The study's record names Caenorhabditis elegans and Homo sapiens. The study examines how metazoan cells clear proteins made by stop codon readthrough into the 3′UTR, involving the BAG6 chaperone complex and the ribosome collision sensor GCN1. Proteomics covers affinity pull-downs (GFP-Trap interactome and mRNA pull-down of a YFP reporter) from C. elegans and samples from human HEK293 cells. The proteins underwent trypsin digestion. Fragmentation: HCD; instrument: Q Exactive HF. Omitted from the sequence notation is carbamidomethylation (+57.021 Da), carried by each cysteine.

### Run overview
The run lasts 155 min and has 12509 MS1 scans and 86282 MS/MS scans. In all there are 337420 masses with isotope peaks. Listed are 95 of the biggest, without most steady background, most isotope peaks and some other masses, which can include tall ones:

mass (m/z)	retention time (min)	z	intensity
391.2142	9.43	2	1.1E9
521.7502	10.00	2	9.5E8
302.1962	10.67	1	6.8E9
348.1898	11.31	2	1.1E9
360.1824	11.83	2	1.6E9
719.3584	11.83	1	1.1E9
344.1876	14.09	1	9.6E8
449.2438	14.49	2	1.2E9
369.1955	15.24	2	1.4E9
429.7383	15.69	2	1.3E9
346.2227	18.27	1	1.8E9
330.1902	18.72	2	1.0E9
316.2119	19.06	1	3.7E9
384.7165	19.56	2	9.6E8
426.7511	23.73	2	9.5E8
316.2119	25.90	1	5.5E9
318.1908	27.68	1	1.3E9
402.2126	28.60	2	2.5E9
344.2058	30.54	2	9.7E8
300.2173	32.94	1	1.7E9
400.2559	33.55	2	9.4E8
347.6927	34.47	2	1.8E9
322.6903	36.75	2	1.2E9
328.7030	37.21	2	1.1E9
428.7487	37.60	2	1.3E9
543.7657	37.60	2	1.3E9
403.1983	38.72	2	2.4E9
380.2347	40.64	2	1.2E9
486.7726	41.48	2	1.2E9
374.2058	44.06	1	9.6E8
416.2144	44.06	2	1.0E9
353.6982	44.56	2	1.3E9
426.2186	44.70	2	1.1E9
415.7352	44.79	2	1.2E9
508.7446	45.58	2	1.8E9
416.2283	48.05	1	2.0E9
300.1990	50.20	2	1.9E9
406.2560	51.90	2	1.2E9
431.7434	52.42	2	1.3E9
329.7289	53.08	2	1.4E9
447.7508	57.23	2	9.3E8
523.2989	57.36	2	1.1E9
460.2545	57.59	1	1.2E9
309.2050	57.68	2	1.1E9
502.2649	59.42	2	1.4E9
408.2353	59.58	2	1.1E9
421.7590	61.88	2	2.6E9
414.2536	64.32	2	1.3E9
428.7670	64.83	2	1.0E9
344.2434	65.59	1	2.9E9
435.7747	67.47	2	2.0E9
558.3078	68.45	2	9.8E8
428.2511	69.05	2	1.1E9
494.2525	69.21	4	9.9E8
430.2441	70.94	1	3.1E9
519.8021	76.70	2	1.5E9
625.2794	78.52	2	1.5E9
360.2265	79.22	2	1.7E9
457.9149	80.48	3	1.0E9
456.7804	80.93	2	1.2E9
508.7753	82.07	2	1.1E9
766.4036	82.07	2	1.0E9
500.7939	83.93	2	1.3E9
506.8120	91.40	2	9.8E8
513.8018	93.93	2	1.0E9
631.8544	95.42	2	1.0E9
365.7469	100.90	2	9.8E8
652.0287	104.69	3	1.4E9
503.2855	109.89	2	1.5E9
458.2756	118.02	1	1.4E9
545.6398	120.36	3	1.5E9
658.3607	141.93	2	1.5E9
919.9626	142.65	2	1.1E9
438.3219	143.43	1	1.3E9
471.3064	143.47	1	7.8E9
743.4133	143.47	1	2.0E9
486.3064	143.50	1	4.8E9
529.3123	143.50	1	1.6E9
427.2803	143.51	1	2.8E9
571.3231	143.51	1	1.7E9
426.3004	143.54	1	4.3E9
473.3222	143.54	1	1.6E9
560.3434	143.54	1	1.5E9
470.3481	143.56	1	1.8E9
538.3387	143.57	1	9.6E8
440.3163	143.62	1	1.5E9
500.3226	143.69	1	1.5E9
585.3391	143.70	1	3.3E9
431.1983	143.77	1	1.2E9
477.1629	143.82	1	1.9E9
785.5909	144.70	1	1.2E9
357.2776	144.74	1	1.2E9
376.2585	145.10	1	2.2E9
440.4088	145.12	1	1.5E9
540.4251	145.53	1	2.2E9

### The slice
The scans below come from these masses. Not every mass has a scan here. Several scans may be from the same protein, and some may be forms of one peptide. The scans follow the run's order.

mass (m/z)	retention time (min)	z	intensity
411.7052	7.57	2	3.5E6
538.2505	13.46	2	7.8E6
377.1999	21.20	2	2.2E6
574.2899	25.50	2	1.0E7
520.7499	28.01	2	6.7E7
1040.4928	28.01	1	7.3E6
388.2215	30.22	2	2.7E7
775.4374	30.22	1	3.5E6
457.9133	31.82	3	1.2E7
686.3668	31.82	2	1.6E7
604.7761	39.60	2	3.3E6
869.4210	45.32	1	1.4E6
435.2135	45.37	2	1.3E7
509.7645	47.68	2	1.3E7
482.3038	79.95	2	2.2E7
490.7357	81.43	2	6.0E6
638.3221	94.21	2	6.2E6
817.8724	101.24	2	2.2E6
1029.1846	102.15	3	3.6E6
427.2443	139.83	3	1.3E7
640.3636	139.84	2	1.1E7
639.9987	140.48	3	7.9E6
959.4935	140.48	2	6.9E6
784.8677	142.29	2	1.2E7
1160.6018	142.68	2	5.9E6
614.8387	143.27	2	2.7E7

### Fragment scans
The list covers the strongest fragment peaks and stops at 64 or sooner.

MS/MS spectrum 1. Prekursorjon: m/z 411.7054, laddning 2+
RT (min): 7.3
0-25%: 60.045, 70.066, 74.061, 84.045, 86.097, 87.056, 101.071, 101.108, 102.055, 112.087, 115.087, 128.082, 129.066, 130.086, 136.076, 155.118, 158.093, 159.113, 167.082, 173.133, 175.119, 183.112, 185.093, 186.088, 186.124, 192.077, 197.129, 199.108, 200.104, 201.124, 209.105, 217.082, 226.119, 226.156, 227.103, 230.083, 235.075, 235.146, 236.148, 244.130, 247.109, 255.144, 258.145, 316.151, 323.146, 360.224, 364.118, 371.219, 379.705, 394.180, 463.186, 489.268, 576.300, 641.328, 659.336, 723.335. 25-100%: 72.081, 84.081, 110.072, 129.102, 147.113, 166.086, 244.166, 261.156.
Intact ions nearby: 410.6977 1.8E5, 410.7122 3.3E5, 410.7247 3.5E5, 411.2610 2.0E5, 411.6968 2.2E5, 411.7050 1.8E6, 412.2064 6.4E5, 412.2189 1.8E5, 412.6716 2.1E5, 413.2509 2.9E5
Ions assigned:
- y1, 147.113
- y2, 261.156
- y3, 360.224
- y4, 489.268
- y5, 576.300
- y6, 723.335
- b2, 247.109
- b4, 463.186
- y1-H2O, 129.102
- y1-NH3, 130.086
- y2-NH3, 244.130
- y6-CH4SO, 659.336
- b2-CH4SO, 183.112
- parent-CH4SO++, 379.705
- int(SEV), 316.151
- int(M[+15.9949]SE), 364.118
- immonium S, 60.045
- immonium V, 72.081
- immonium E-H2O, 84.045
- immonium K-NH3, 84.081
- immonium N, 87.056
- immonium K, 101.108
- immonium E, 102.055
Interpretation: VM[+15.9949]SEVNK
Assignment confidence: 0.99
Source protein: Long-chain-fatty-acid--CoA ligase (acs-13, Q9N302)

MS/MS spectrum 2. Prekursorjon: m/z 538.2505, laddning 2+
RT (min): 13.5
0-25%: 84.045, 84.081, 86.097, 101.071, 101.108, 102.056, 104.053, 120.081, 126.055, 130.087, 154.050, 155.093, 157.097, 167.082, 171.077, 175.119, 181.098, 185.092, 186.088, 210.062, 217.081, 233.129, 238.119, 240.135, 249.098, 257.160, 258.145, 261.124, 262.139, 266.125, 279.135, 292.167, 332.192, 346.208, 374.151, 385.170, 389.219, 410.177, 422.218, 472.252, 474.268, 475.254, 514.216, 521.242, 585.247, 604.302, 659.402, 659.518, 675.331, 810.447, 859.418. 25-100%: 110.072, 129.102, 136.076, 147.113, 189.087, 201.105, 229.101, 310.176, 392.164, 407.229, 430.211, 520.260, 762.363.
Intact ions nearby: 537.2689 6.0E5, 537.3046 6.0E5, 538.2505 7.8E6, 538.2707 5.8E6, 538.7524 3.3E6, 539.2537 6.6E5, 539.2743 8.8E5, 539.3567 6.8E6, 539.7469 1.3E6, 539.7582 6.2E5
Ions assigned:
- y1, 147.113
- y3, 346.208
- y4, 475.254
- y6, 675.331
- y7, 762.363
- y8, 859.418
- y8++, 430.211
- b2, 217.081
- y1-H2O, 129.102
- y1-NH3, 130.087
- y2-H2O, 257.160
- y2-NH3, 258.145
- a2, 189.087
- int(EPSA), 385.170
- int(PSAEE), 514.216
- int(PSAEEA), 585.247
- immonium E-H2O, 84.045
- immonium K-NH3, 84.081
- immonium Q, 101.071
- immonium K, 101.108
- immonium E, 102.056
Interpretation: SEPSAEEAQK
Assignment confidence: 0.99
Source protein: C-CAP/cofactor C-like domain-containing protein (cas-1, Q95YA9)

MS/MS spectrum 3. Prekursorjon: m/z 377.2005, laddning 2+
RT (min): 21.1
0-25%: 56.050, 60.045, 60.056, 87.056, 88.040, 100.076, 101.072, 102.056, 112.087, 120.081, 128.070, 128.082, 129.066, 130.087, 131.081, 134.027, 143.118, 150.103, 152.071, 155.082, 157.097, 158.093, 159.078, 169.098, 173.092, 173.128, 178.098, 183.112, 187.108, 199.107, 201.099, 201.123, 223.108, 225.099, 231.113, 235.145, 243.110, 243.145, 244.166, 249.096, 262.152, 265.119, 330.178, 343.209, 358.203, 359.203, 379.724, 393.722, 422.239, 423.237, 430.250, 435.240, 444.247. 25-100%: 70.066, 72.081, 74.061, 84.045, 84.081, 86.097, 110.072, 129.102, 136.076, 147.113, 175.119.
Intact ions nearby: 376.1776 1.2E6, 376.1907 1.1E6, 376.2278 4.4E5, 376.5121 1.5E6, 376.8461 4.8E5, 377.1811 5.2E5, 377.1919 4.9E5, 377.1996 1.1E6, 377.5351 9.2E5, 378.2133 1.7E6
Ions assigned: none made
Interpretation: none found

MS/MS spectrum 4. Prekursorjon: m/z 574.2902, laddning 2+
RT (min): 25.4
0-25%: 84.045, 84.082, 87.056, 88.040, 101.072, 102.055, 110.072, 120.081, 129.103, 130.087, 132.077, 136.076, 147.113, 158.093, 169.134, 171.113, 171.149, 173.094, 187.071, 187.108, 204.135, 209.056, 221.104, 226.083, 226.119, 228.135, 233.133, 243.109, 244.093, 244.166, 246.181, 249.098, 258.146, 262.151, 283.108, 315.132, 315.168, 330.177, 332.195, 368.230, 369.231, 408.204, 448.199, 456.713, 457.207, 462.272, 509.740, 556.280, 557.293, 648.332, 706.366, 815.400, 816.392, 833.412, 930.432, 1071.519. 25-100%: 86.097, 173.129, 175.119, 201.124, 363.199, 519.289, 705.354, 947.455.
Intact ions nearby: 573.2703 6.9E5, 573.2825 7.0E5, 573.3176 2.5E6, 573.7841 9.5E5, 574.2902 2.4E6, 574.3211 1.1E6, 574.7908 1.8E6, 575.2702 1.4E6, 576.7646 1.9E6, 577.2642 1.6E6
Ions assigned:
- y1, 175.119
- y2, 262.151
- y3, 363.199
- y4, 462.272
- y5, 519.289
- y6, 648.332
- y7, 705.354
- y8, 833.412
- y9, 947.455
- b2, 201.124
- b3, 315.168
- y1-NH3, 158.093
- y8-H2O, 815.400
- y8-NH3, 816.392
- y8-H2O++, 408.204
- y9-NH3, 930.432
- a2, 173.129
- int(GE), 187.071
- int(GEG-H2O), 226.083
- int(LN), 228.135
- int(NQ), 243.109
- int(GEG), 244.093
- int(GVT), 258.146
- int(QGE), 315.132
- immonium E-H2O, 84.045
- immonium L/I, 86.097
- immonium N, 87.056
- immonium Q, 101.072
- immonium E, 102.055
Interpretation: SLNQGEGVTSR
Assignment confidence: 0.99
Source protein: C-CAP/cofactor C-like domain-containing protein (cas-1, Q95YA9)

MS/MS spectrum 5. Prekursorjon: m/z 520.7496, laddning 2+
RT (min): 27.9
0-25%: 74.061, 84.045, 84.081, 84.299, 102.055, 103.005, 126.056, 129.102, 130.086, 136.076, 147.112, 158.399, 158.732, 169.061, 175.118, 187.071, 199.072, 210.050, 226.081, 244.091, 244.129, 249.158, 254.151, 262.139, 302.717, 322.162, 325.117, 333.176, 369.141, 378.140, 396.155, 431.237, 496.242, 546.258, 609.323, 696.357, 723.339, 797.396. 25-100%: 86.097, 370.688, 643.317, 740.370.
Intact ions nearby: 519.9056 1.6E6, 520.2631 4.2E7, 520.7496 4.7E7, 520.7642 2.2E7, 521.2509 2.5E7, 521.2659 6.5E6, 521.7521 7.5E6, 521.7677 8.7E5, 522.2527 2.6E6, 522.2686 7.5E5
Ions assigned:
- y1, 147.112
- y2, 262.139
- y3, 333.176
- y4, 496.242
- y5, 609.323
- y6, 696.357
- y7, 797.396
- b2, 244.091
- y1-H2O, 129.102
- y1-NH3, 130.086
- y2-H2O, 244.129
- b2-H2O, 226.081
- a1, 102.055
- immonium T, 74.061
- immonium E-H2O, 84.045
- immonium K-NH3, 84.081
- immonium L/I, 86.097
- immonium Y, 136.076
Interpretation: ENTSIYADK
Assignment confidence: 0.99
Source protein: Probable NADH dehydrogenase [ubiquinone] 1 alpha subcomplex subunit 12 (ndua-12, Q9N2W7)
Probable co-eluting peptide: EGIPPDQQR (2+), giving y1 175.118, b2 187.071, y3 431.237, y4 546.258, y5 643.317, y6 740.370

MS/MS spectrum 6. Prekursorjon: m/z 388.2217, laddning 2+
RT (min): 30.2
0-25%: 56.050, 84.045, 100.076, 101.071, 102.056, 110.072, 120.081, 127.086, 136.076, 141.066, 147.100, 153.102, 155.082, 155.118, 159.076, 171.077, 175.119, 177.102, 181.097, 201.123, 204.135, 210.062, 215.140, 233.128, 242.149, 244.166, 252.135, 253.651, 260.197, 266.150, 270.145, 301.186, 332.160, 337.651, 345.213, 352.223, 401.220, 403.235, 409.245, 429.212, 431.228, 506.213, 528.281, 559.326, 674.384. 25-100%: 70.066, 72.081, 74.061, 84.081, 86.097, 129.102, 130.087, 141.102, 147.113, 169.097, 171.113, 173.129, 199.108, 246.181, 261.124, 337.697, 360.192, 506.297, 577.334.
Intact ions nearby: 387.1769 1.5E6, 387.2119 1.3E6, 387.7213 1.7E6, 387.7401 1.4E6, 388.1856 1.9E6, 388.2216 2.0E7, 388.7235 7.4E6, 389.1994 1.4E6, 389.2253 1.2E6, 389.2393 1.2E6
Ions assigned:
- y1, 147.113
- y2, 246.181
- y3, 409.245
- y4, 506.297
- y4++, 253.651
- y5, 577.334
- y6, 674.384
- y6++, 337.697
- b2, 199.108
- b3, 270.145
- y1-H2O, 129.102
- y1-NH3, 130.087
- b2-H2O, 181.097
- b3-H2O, 252.135
- a1, 74.061
- a2, 171.113
- a3, 242.149
- int(PA-CO), 141.102
- int(PA), 169.097
- int(PY-CO), 233.128
- int(PY), 261.124
- int(PAP), 266.150
- int(APY), 332.160
- int(PYV), 360.192
- int(PAPY), 429.212
- int(APYV), 431.228
- int(PAPYV), 528.281
- immonium P, 70.066
- immonium V, 72.081
- immonium K-NH3, 84.081
- immonium Y, 136.076
Interpretation: TPAPYVK
Assignment confidence: 0.99
Source protein: C-CAP/cofactor C-like domain-containing protein (cas-1, Q95YA9)

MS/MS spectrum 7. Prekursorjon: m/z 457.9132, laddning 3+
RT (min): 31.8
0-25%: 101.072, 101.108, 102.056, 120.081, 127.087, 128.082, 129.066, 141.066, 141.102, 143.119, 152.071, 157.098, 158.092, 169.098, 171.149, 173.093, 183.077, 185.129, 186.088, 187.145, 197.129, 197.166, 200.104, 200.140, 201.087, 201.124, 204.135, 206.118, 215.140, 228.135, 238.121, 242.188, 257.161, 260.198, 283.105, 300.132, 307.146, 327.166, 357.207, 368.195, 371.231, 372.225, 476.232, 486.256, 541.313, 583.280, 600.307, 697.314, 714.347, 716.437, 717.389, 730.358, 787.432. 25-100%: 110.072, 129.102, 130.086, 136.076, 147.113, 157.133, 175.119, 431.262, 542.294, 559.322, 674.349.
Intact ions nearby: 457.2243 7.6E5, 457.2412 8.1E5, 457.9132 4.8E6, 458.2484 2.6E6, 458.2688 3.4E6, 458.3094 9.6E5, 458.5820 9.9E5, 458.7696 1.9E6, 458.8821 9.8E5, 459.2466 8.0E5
Ions assigned:
- y1, 147.113
- y2, 260.198
- y4, 431.262
- y5, 559.322
- b2, 242.188
- b3, 371.231
- b4, 486.256
- b5, 600.307
- b6, 714.347
- y1-H2O, 129.102
- y1-NH3, 130.086
- y5-NH3, 542.294
- b5-NH3, 583.280
- b6-NH3, 697.314
- a1, 101.108
- int(QGN), 300.132
- immonium Q, 101.072
- immonium E, 102.056
Interpretation: KLEDNNVQGNLK
Assignment confidence: 0.99
Source protein: Folate-like transporter 2 (folt-2, O45166)

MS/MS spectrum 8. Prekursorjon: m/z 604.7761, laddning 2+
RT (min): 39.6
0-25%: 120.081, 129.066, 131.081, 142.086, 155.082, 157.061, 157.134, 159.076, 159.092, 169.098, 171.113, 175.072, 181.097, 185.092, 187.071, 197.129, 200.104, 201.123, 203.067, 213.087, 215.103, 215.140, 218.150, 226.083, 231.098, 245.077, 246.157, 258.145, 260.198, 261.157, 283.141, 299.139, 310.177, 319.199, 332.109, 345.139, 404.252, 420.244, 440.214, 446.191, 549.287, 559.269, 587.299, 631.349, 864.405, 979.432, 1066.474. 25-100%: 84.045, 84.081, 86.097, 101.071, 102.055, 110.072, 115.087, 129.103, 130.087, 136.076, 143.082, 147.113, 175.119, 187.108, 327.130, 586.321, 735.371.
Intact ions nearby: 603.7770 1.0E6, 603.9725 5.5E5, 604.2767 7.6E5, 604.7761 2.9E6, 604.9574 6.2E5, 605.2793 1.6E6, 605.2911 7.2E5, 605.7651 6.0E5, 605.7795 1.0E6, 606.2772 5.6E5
Ions assigned:
- y1, 147.113
- y2, 218.150
- y3, 319.199
- y4, 420.244
- y5, 549.287
- y6, 735.371
- y7, 864.405
- y8, 979.432
- y9, 1066.474
- b2, 143.082
- b4, 345.139
- y1-H2O, 129.103
- y1-NH3, 130.087
- y2-NH3, 201.123
- b4-H2O, 327.130
- a2, 115.087
- int(SDE), 332.109
- immonium E-H2O, 84.045
- immonium K-NH3, 84.081
- immonium E, 102.055
- immonium W, 159.092
Interpretation: AASDEWETTAK
Assignment confidence: 0.99
Source protein: Calponin homology domain-containing protein (ebp-2, Q9XXA2)

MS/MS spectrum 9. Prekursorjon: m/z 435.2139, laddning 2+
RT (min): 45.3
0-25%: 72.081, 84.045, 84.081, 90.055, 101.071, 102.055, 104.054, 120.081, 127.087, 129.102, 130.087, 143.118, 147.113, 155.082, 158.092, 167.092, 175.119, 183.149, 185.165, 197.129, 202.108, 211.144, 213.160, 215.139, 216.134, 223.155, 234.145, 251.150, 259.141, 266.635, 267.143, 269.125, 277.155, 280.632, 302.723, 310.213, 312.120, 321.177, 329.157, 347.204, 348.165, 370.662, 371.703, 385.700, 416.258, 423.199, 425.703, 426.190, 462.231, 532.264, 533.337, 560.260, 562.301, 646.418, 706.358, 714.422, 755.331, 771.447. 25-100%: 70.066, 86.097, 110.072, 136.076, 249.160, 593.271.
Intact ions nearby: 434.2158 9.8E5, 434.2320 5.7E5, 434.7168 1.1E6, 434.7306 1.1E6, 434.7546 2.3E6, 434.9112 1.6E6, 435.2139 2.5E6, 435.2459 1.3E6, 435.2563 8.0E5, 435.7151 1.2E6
Ions assigned:
- y1, 175.119
- y3, 347.204
- y4, 462.231
- y5, 593.271
- y6, 706.358
- b2, 277.155
- y1-NH3, 158.092
- a2, 249.160
- immonium L/I, 86.097
- immonium M, 104.054
- immonium Y, 136.076
Interpretation: YLMDATR
Assignment confidence: 0.95
Source protein: Probable NADH dehydrogenase [ubiquinone] 1 alpha subcomplex subunit 12 (ndua-12, Q9N2W7)
Probable co-eluting peptide: HLDGHPLVLSSK (3+), giving y1 147.113, y2 234.145, b2 251.150, y3 321.177, b4 423.199, b5 560.260, y6 646.418

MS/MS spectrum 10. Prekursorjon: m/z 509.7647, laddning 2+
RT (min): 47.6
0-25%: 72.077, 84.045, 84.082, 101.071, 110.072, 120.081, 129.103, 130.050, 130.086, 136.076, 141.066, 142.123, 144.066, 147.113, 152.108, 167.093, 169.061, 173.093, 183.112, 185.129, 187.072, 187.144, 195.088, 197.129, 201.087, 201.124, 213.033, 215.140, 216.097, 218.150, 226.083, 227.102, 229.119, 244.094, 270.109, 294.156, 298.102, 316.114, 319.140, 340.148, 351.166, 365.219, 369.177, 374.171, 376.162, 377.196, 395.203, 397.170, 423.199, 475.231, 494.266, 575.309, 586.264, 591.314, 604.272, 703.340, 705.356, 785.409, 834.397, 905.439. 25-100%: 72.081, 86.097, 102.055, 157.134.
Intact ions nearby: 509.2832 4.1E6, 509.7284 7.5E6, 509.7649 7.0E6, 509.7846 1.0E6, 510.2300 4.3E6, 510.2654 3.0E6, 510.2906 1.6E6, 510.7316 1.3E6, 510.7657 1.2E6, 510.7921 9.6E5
Ions assigned:
- y1, 147.113
- y2, 218.150
- y3, 365.219
- y4, 494.266
- y5, 591.314
- y6, 705.356
- y7, 834.397
- y8, 905.439
- b2, 185.129
- y1-H2O, 129.103
- y1-NH3, 130.086
- y2-NH3, 201.124
- a2, 157.134
- int(PEF), 374.171
- immonium E-H2O, 84.045
- immonium K-NH3, 84.082
- immonium L/I, 86.097
- immonium E, 102.055
- immonium F, 120.081
Interpretation: LAENPEFAK
Assignment confidence: 0.99
Source protein: Lipase (lipl-7, O17766)

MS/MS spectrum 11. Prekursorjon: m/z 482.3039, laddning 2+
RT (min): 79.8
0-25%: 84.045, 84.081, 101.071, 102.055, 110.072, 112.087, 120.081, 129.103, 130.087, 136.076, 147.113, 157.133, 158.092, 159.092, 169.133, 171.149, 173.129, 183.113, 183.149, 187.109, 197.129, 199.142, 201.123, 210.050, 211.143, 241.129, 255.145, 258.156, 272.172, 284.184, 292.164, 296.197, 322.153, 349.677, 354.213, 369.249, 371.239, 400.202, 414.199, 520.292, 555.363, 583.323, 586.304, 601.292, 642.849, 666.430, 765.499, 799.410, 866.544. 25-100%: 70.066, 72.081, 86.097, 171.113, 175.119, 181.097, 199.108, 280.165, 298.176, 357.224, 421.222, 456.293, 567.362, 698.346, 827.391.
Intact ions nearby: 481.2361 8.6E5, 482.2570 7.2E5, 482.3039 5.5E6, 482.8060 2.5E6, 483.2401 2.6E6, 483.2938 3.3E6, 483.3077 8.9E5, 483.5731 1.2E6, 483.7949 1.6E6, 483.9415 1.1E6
Ions assigned:
- y1, 175.119
- y2, 272.172
- y3, 371.239
- y5, 567.362
- y5++, 284.184
- y6, 666.430
- y7, 765.499
- y8, 866.544
- b2, 199.108
- b3, 298.176
- y1-NH3, 158.092
- y2-NH3, 255.145
- y3-NH3, 354.213
- b2-H2O, 181.097
- b3-H2O, 280.165
- a2, 171.113
- int(VP-CO), 169.133
- int(VV-CO), 171.149
- int(TV-CO), 173.129
- int(TV-H2O), 183.113
- int(VP), 197.129
- int(VV), 199.142
- int(TV), 201.123
- int(VVP), 296.197
- immonium P, 70.066
- immonium V, 72.081
- immonium R-NH3, 112.087
Interpretation: PTVVPVVPR
Assignment confidence: 0.99
Source protein: Long-chain-fatty-acid--CoA ligase (acs-13, Q9N302)

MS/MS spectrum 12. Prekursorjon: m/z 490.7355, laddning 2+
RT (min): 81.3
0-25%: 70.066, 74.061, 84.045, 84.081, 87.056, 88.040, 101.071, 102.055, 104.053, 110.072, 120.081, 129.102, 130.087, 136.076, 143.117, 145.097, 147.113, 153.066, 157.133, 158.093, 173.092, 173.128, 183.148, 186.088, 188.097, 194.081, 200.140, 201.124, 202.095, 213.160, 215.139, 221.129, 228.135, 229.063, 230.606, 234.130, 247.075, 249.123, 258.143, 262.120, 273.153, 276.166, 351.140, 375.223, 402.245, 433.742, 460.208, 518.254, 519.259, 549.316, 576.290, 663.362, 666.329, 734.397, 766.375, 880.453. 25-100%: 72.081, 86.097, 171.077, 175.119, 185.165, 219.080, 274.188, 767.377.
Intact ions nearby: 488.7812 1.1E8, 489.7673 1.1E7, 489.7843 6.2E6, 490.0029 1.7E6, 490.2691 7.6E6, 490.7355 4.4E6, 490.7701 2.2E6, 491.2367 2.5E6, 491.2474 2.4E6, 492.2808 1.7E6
Ions assigned:
- y1, 175.119
- y3, 402.245
- y4, 549.316
- y5, 663.362
- y6, 734.397
- b2, 247.075
- y1-NH3, 158.093
- b2-H2O, 229.063
- a1, 88.040
- a2, 219.080
- immonium L/I, 86.097
- immonium N, 87.056
- immonium M, 104.053
- immonium F, 120.081
Interpretation: DMANFNIR
Assignment confidence: 0.98
Source protein: Long-chain-fatty-acid--CoA ligase (acs-13, Q9N302)

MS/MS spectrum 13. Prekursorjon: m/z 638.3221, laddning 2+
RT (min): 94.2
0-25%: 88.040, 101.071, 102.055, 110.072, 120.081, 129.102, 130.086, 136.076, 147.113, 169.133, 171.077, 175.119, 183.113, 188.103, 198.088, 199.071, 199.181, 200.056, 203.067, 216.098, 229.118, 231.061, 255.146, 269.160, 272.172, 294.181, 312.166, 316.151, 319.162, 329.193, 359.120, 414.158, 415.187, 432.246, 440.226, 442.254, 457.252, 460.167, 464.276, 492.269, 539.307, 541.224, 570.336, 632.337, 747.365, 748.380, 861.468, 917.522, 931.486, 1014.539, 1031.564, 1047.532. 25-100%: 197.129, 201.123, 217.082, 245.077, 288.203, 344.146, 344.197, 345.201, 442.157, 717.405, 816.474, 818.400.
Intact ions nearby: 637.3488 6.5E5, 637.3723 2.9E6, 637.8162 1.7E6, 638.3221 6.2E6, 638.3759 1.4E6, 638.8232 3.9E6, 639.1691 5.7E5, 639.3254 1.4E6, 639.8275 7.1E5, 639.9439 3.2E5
Ions assigned:
- y1, 175.119
- y2, 288.203
- y5, 632.337
- y6, 747.365
- y7, 818.400
- y8, 931.486
- b2, 231.061
- b3, 344.146
- a1, 88.040
- a2, 203.067
- a3, 316.151
- immonium Q, 101.071
Interpretation: DDILADTQDIR at M+1
Assignment confidence: 0.90
Source protein: Lipase (lipl-7, O17766)
Probable co-eluting peptide: DLDAISTQLGDK (2+), giving y1 147.113, b2 229.118, y3 319.162, y4 432.246, y7 748.380, y8 861.468, y10 1047.532

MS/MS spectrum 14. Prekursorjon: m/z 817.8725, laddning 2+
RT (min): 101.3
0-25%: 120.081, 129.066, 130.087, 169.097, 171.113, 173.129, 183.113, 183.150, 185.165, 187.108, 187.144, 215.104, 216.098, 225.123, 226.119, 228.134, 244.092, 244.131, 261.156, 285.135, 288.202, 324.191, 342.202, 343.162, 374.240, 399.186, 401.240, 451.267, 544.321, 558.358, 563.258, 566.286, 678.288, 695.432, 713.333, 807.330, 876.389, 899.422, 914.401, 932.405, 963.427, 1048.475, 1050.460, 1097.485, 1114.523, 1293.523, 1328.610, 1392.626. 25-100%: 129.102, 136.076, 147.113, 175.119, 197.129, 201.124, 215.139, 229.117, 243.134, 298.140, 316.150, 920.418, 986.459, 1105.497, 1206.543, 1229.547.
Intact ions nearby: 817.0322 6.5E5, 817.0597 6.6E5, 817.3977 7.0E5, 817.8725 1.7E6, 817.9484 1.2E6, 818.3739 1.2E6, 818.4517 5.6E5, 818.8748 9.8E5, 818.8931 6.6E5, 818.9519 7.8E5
Ions assigned:
- y1, 175.119
- y2, 288.202
- y3, 451.267
- y4, 566.286
- y5, 713.333
- y6, 876.389
- y7, 963.427
- y8, 1050.460
- y10, 1293.523
- y11, 1392.626
- b2, 243.134
- b3, 342.202
- y7-CH4SO, 899.422
- y8-CH4SO, 986.459
- y9-CH4SO, 1114.523
- y10-CH4SO, 1229.547
- y11-CH4SO, 1328.610
- b2-H2O, 225.123
- b3-H2O, 324.191
- a2, 215.139
- int(VDQ), 343.162
- immonium Y, 136.076
Interpretation: EIVDQSSYM[+15.9949]DYLR
Assignment confidence: 0.99
Source protein: Folate-like transporter 2 (folt-2, O45166)

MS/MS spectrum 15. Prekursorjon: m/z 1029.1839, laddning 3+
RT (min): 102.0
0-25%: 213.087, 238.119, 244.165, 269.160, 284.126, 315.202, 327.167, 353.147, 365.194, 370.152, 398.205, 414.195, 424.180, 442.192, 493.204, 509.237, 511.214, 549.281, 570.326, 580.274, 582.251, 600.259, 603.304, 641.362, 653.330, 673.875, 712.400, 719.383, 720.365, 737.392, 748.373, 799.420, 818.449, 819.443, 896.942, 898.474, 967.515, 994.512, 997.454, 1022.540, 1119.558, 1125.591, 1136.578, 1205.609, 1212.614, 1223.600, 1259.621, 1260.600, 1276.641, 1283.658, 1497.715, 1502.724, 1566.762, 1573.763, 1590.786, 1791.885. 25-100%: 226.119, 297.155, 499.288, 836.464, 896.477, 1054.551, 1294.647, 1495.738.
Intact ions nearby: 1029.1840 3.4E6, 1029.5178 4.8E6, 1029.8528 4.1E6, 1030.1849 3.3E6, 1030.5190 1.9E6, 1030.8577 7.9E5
Ions assigned:
- y2, 244.165
- y3, 315.202
- y5, 499.288
- y6, 570.326
- y7, 641.362
- y8, 712.400
- y9, 799.420
- y10, 896.477
- y11, 967.515
- y12, 1054.551
- y13, 1125.591
- y14, 1212.614
- y15, 1283.658
- y17, 1495.738
- y17++, 748.373
- y18, 1566.762
- y21, 1791.885
- b3, 365.194
- b7, 737.392
- b8, 836.464
- b9, 1022.540
- b10, 1136.578
- b11, 1223.600
- b12, 1294.647
- b16, 1590.786
- b5-H2O, 549.281
- b7-H2O, 719.383
- b7-NH3, 720.365
- b8-H2O, 818.449
- b8-NH3, 819.443
- b10-NH3, 1119.558
- b11-H2O, 1205.609
- b11-H2O++, 603.304
- b12-H2O, 1276.641
- b15-NH3, 1502.724
- b16-NH3, 1573.763
- int(PD), 213.087
- int(APG), 226.119
- int(APD), 284.126
- int(APGA), 297.155
- int(ASAP), 327.167
- int(PSAAA), 398.205
- int(PDASA), 442.192
- int(PGAAPD), 509.237
Interpretation: QVHTTGLVWNSAPGAAPDASASAPSAAAPSAPK
Assignment confidence: 0.99
Source protein: C-CAP/cofactor C-like domain-containing protein (cas-1, Q95YA9)

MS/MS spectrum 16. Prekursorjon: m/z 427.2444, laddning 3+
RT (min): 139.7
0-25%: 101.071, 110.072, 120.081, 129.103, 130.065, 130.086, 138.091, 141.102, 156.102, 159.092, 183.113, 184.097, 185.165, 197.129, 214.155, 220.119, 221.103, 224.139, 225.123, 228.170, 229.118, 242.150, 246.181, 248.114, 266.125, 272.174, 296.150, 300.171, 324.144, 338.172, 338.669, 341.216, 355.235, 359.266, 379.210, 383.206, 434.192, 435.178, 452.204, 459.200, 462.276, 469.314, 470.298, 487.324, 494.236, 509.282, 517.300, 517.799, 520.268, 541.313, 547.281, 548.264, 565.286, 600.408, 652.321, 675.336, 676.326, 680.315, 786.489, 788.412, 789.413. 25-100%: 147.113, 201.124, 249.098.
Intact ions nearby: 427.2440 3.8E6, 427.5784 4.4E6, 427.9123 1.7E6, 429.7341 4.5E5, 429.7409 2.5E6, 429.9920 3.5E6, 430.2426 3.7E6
Ions assigned:
- y1, 147.113
- y2, 246.181
- y3, 359.266
- y4, 487.324
- y5, 600.408
- y6, 786.489
- y7++, 462.276
- b2, 229.118
- b4, 494.236
- b5, 680.315
- y1-H2O, 129.103
- y1-NH3, 130.086
- y2-H2O, 228.170
- y4-H2O, 469.314
- y4-NH3, 470.298
- a2, 201.124
- a5, 652.321
- int(LQ-CO), 214.155
- int(LQ), 242.150
- int(QH), 266.125
- int(WI-CO), 272.174
- int(HW-CO), 296.150
- int(WI), 300.171
- int(HW), 324.144
- int(QLV), 341.216
- int(IQL), 355.235
- int(LQH), 379.210
- int(QHW), 452.204
- int(WIQL), 541.313
- int(LQHW), 565.286
- immonium Q, 101.071
- immonium H, 110.072
- immonium W, 159.092
Interpretation: DLQHWIQLVK
Assignment confidence: 0.99
Source protein: Lipase (lipl-7, O17766)

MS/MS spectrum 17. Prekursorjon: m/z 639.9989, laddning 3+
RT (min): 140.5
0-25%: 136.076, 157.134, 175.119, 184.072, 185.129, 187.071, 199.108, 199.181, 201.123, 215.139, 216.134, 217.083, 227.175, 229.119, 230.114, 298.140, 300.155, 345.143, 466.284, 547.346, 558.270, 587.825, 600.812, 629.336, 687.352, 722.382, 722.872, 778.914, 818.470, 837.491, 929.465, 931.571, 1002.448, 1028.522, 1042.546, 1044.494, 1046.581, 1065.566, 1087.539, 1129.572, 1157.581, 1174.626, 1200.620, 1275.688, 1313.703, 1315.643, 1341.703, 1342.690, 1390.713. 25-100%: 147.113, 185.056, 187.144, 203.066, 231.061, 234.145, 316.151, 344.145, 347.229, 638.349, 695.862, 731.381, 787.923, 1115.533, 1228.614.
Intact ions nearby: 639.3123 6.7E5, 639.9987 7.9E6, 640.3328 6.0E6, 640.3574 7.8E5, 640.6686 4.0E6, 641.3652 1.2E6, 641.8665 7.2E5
Ions assigned:
- y1, 147.113
- y2, 234.145
- y3, 347.229
- y5, 547.346
- y7, 818.470
- y8++, 466.284
- y9, 1046.581
- y10++, 587.825
- y11, 1275.688
- y11++, 638.349
- y12, 1390.713
- y12++, 695.862
- y13++, 731.381
- y14++, 787.923
- b2, 231.061
- b3, 344.145
- y2-H2O, 216.134
- y12-NH3++, 687.352
- y13-H2O++, 722.382
- y13-NH3++, 722.872
- y14-H2O++, 778.914
- a2, 203.066
- a3, 316.151
- int(LA-CO), 157.134
- int(LA), 185.129
- int(AD), 187.071
- int(IL-CO), 199.181
- int(SI), 201.123
- int(DT), 217.083
- int(IL), 227.175
- int(DI), 229.119
- int(TQ), 230.114
- int(LAD), 300.155
- int(DTQ), 345.143
Interpretation: DDILADTQDIRDSILSK
Assignment confidence: 0.99
Source protein: Lipase (lipl-7, O17766)

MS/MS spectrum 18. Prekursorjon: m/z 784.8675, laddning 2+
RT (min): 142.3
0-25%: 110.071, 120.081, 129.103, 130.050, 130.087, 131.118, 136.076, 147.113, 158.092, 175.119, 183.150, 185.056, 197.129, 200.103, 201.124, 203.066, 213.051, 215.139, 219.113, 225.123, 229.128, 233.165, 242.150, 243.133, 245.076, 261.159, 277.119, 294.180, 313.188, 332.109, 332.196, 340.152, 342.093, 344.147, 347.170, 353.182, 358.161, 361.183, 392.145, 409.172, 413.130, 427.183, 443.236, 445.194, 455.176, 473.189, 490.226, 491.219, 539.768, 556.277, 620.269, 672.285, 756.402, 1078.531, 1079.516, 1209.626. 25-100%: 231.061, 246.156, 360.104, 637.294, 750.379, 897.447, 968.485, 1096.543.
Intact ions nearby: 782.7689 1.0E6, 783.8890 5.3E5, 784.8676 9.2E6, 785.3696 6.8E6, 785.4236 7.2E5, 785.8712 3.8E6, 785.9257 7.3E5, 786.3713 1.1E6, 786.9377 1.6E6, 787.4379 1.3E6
Ions assigned:
- y1, 175.119
- y2, 246.156
- y3, 361.183
- y4, 490.226
- y5, 637.294
- y6, 750.379
- y7, 897.447
- y8, 968.485
- y9, 1096.543
- y10, 1209.626
- b2, 231.061
- b3, 360.104
- b4, 473.189
- b6, 672.285
- y1-NH3, 158.092
- y2-NH3, 229.128
- y5-NH3, 620.269
- y9-H2O, 1078.531
- y9-H2O++, 539.768
- b2-H2O, 213.051
- b3-H2O, 342.093
- b4-H2O, 455.176
- a2, 203.066
- a3, 332.109
- a4, 445.194
- int(QA), 200.103
- int(EL-CO), 215.139
- int(AF), 219.113
- int(EL-H2O), 225.123
- int(FL-CO), 233.165
- int(LQ), 242.150
- int(EL), 243.133
- int(DE), 245.076
- int(FL), 261.159
- int(FE), 277.119
- int(LQA), 313.188
- int(AFL), 332.196
- int(DEL-H2O), 340.152
- int(QAF), 347.170
- int(DEL), 358.161
- int(FED), 392.145
- immonium F, 120.081
Interpretation: DDELQAFLFEDAR
Assignment confidence: 0.99
Source protein: Long-chain-fatty-acid--CoA ligase (acs-13, Q9N302)

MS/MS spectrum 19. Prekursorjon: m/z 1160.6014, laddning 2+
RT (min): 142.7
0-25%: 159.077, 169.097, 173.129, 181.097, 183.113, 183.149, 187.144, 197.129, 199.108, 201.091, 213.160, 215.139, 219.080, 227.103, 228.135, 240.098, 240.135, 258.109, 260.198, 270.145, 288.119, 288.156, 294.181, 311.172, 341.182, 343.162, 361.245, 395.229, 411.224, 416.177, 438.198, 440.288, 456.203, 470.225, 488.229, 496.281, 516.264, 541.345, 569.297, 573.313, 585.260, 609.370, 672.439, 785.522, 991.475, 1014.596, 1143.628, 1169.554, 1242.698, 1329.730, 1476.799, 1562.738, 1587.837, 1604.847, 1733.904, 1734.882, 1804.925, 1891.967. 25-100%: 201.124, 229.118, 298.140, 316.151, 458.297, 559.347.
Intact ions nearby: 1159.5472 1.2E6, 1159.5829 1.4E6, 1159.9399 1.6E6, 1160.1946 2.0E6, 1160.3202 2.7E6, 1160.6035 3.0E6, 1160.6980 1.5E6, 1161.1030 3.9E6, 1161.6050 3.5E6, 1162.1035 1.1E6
Ions assigned:
- y2, 260.198
- y3, 361.245
- y4, 458.297
- y5, 559.347
- y7, 785.522
- y10, 1143.628
- y11, 1242.698
- y12, 1329.730
- y13, 1476.799
- y14, 1604.847
- y15, 1733.904
- y16, 1804.925
- y17, 1891.967
- b2, 229.118
- b3, 316.151
- b5, 516.264
- b9, 991.475
- y4-H2O, 440.288
- y14-NH3, 1587.837
- b3-H2O, 298.140
- b4-H2O, 411.224
- b6-H2O, 569.297
- a2, 201.124
- a3, 288.156
- int(SA), 159.077
- int(TP-H2O), 181.097
- int(LT-CO), 187.144
- int(LT-H2O), 197.129
- int(TP), 199.108
- int(LT), 215.139
- int(EQ-H2O), 240.098
- int(EQ), 258.109
- int(SAE), 288.119
- int(VEN), 343.162
- int(SAEQ), 416.177
Interpretation: DISLSAEQFSVENDLLTPTLK
Assignment confidence: 0.99
Source protein: Long-chain-fatty-acid--CoA ligase (acs-13, Q9N302)

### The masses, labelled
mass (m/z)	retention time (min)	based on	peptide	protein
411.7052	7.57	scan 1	VM[+15.9949]SEVNK	acs-13
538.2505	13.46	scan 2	SEPSAEEAQK	cas-1
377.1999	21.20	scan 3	unlabelled	-
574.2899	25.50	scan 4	SLNQGEGVTSR	cas-1
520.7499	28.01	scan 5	ENTSIYADK	ndua-12
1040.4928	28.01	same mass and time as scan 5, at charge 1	ENTSIYADK	ndua-12
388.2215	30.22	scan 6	TPAPYVK	cas-1
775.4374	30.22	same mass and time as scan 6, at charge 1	TPAPYVK	cas-1
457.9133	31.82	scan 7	KLEDNNVQGNLK	folt-2
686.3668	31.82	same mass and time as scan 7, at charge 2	KLEDNNVQGNLK	folt-2
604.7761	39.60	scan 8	AASDEWETTAK	ebp-2
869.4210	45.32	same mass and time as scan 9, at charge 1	YLMDATR	ndua-12
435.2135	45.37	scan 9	YLMDATR	ndua-12
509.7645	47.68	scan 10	LAENPEFAK	lipl-7
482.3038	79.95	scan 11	PTVVPVVPR	acs-13
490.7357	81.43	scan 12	DMANFNIR	acs-13
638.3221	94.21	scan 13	DDILADTQDIR at M+1	lipl-7
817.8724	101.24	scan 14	EIVDQSSYM[+15.9949]DYLR	folt-2
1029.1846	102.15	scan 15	QVHTTGLVWNSAPGAAPDASASAPSAAAPSAPK	cas-1
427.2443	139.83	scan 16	DLQHWIQLVK	lipl-7
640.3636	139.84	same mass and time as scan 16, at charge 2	DLQHWIQLVK	lipl-7
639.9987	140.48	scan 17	DDILADTQDIRDSILSK	lipl-7
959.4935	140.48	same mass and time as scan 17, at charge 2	DDILADTQDIRDSILSK	lipl-7
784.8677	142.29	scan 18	DDELQAFLFEDAR	acs-13
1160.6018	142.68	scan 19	DISLSAEQFSVENDLLTPTLK	acs-13
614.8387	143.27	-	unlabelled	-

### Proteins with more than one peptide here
- Scans 1, 11, 12, 18 and 19: 5 peptides of Long-chain-fatty-acid--CoA ligase (acs-13, Q9N302). These scans cover residues 97-109, 381-389, 398-404, 422-429 and 677-697 of its 719 residues.
- Scans 2, 4, 6 and 15: 4 peptides of C-CAP/cofactor C-like domain-containing protein (cas-1, Q95YA9). These scans cover residues 806-815, 861-867, 911-943 and 984-994 of its 1195 residues.
- Scans 5 and 9: 2 peptides of Probable NADH dehydrogenase [ubiquinone] 1 alpha subcomplex subunit 12 (ndua-12, Q9N2W7). These scans cover residues 33-39 and 114-122 of its 146 residues.
- Scans 7 and 14: 2 peptides of Folate-like transporter 2 (folt-2, O45166). These scans cover residues 192-216 of its 424 residues.
- Scans 10, 13, 16 and 17: 4 peptides of Lipase (lipl-7, O17766). These scans cover residues 177-185, 286-295 and 337-353 of its 409 residues.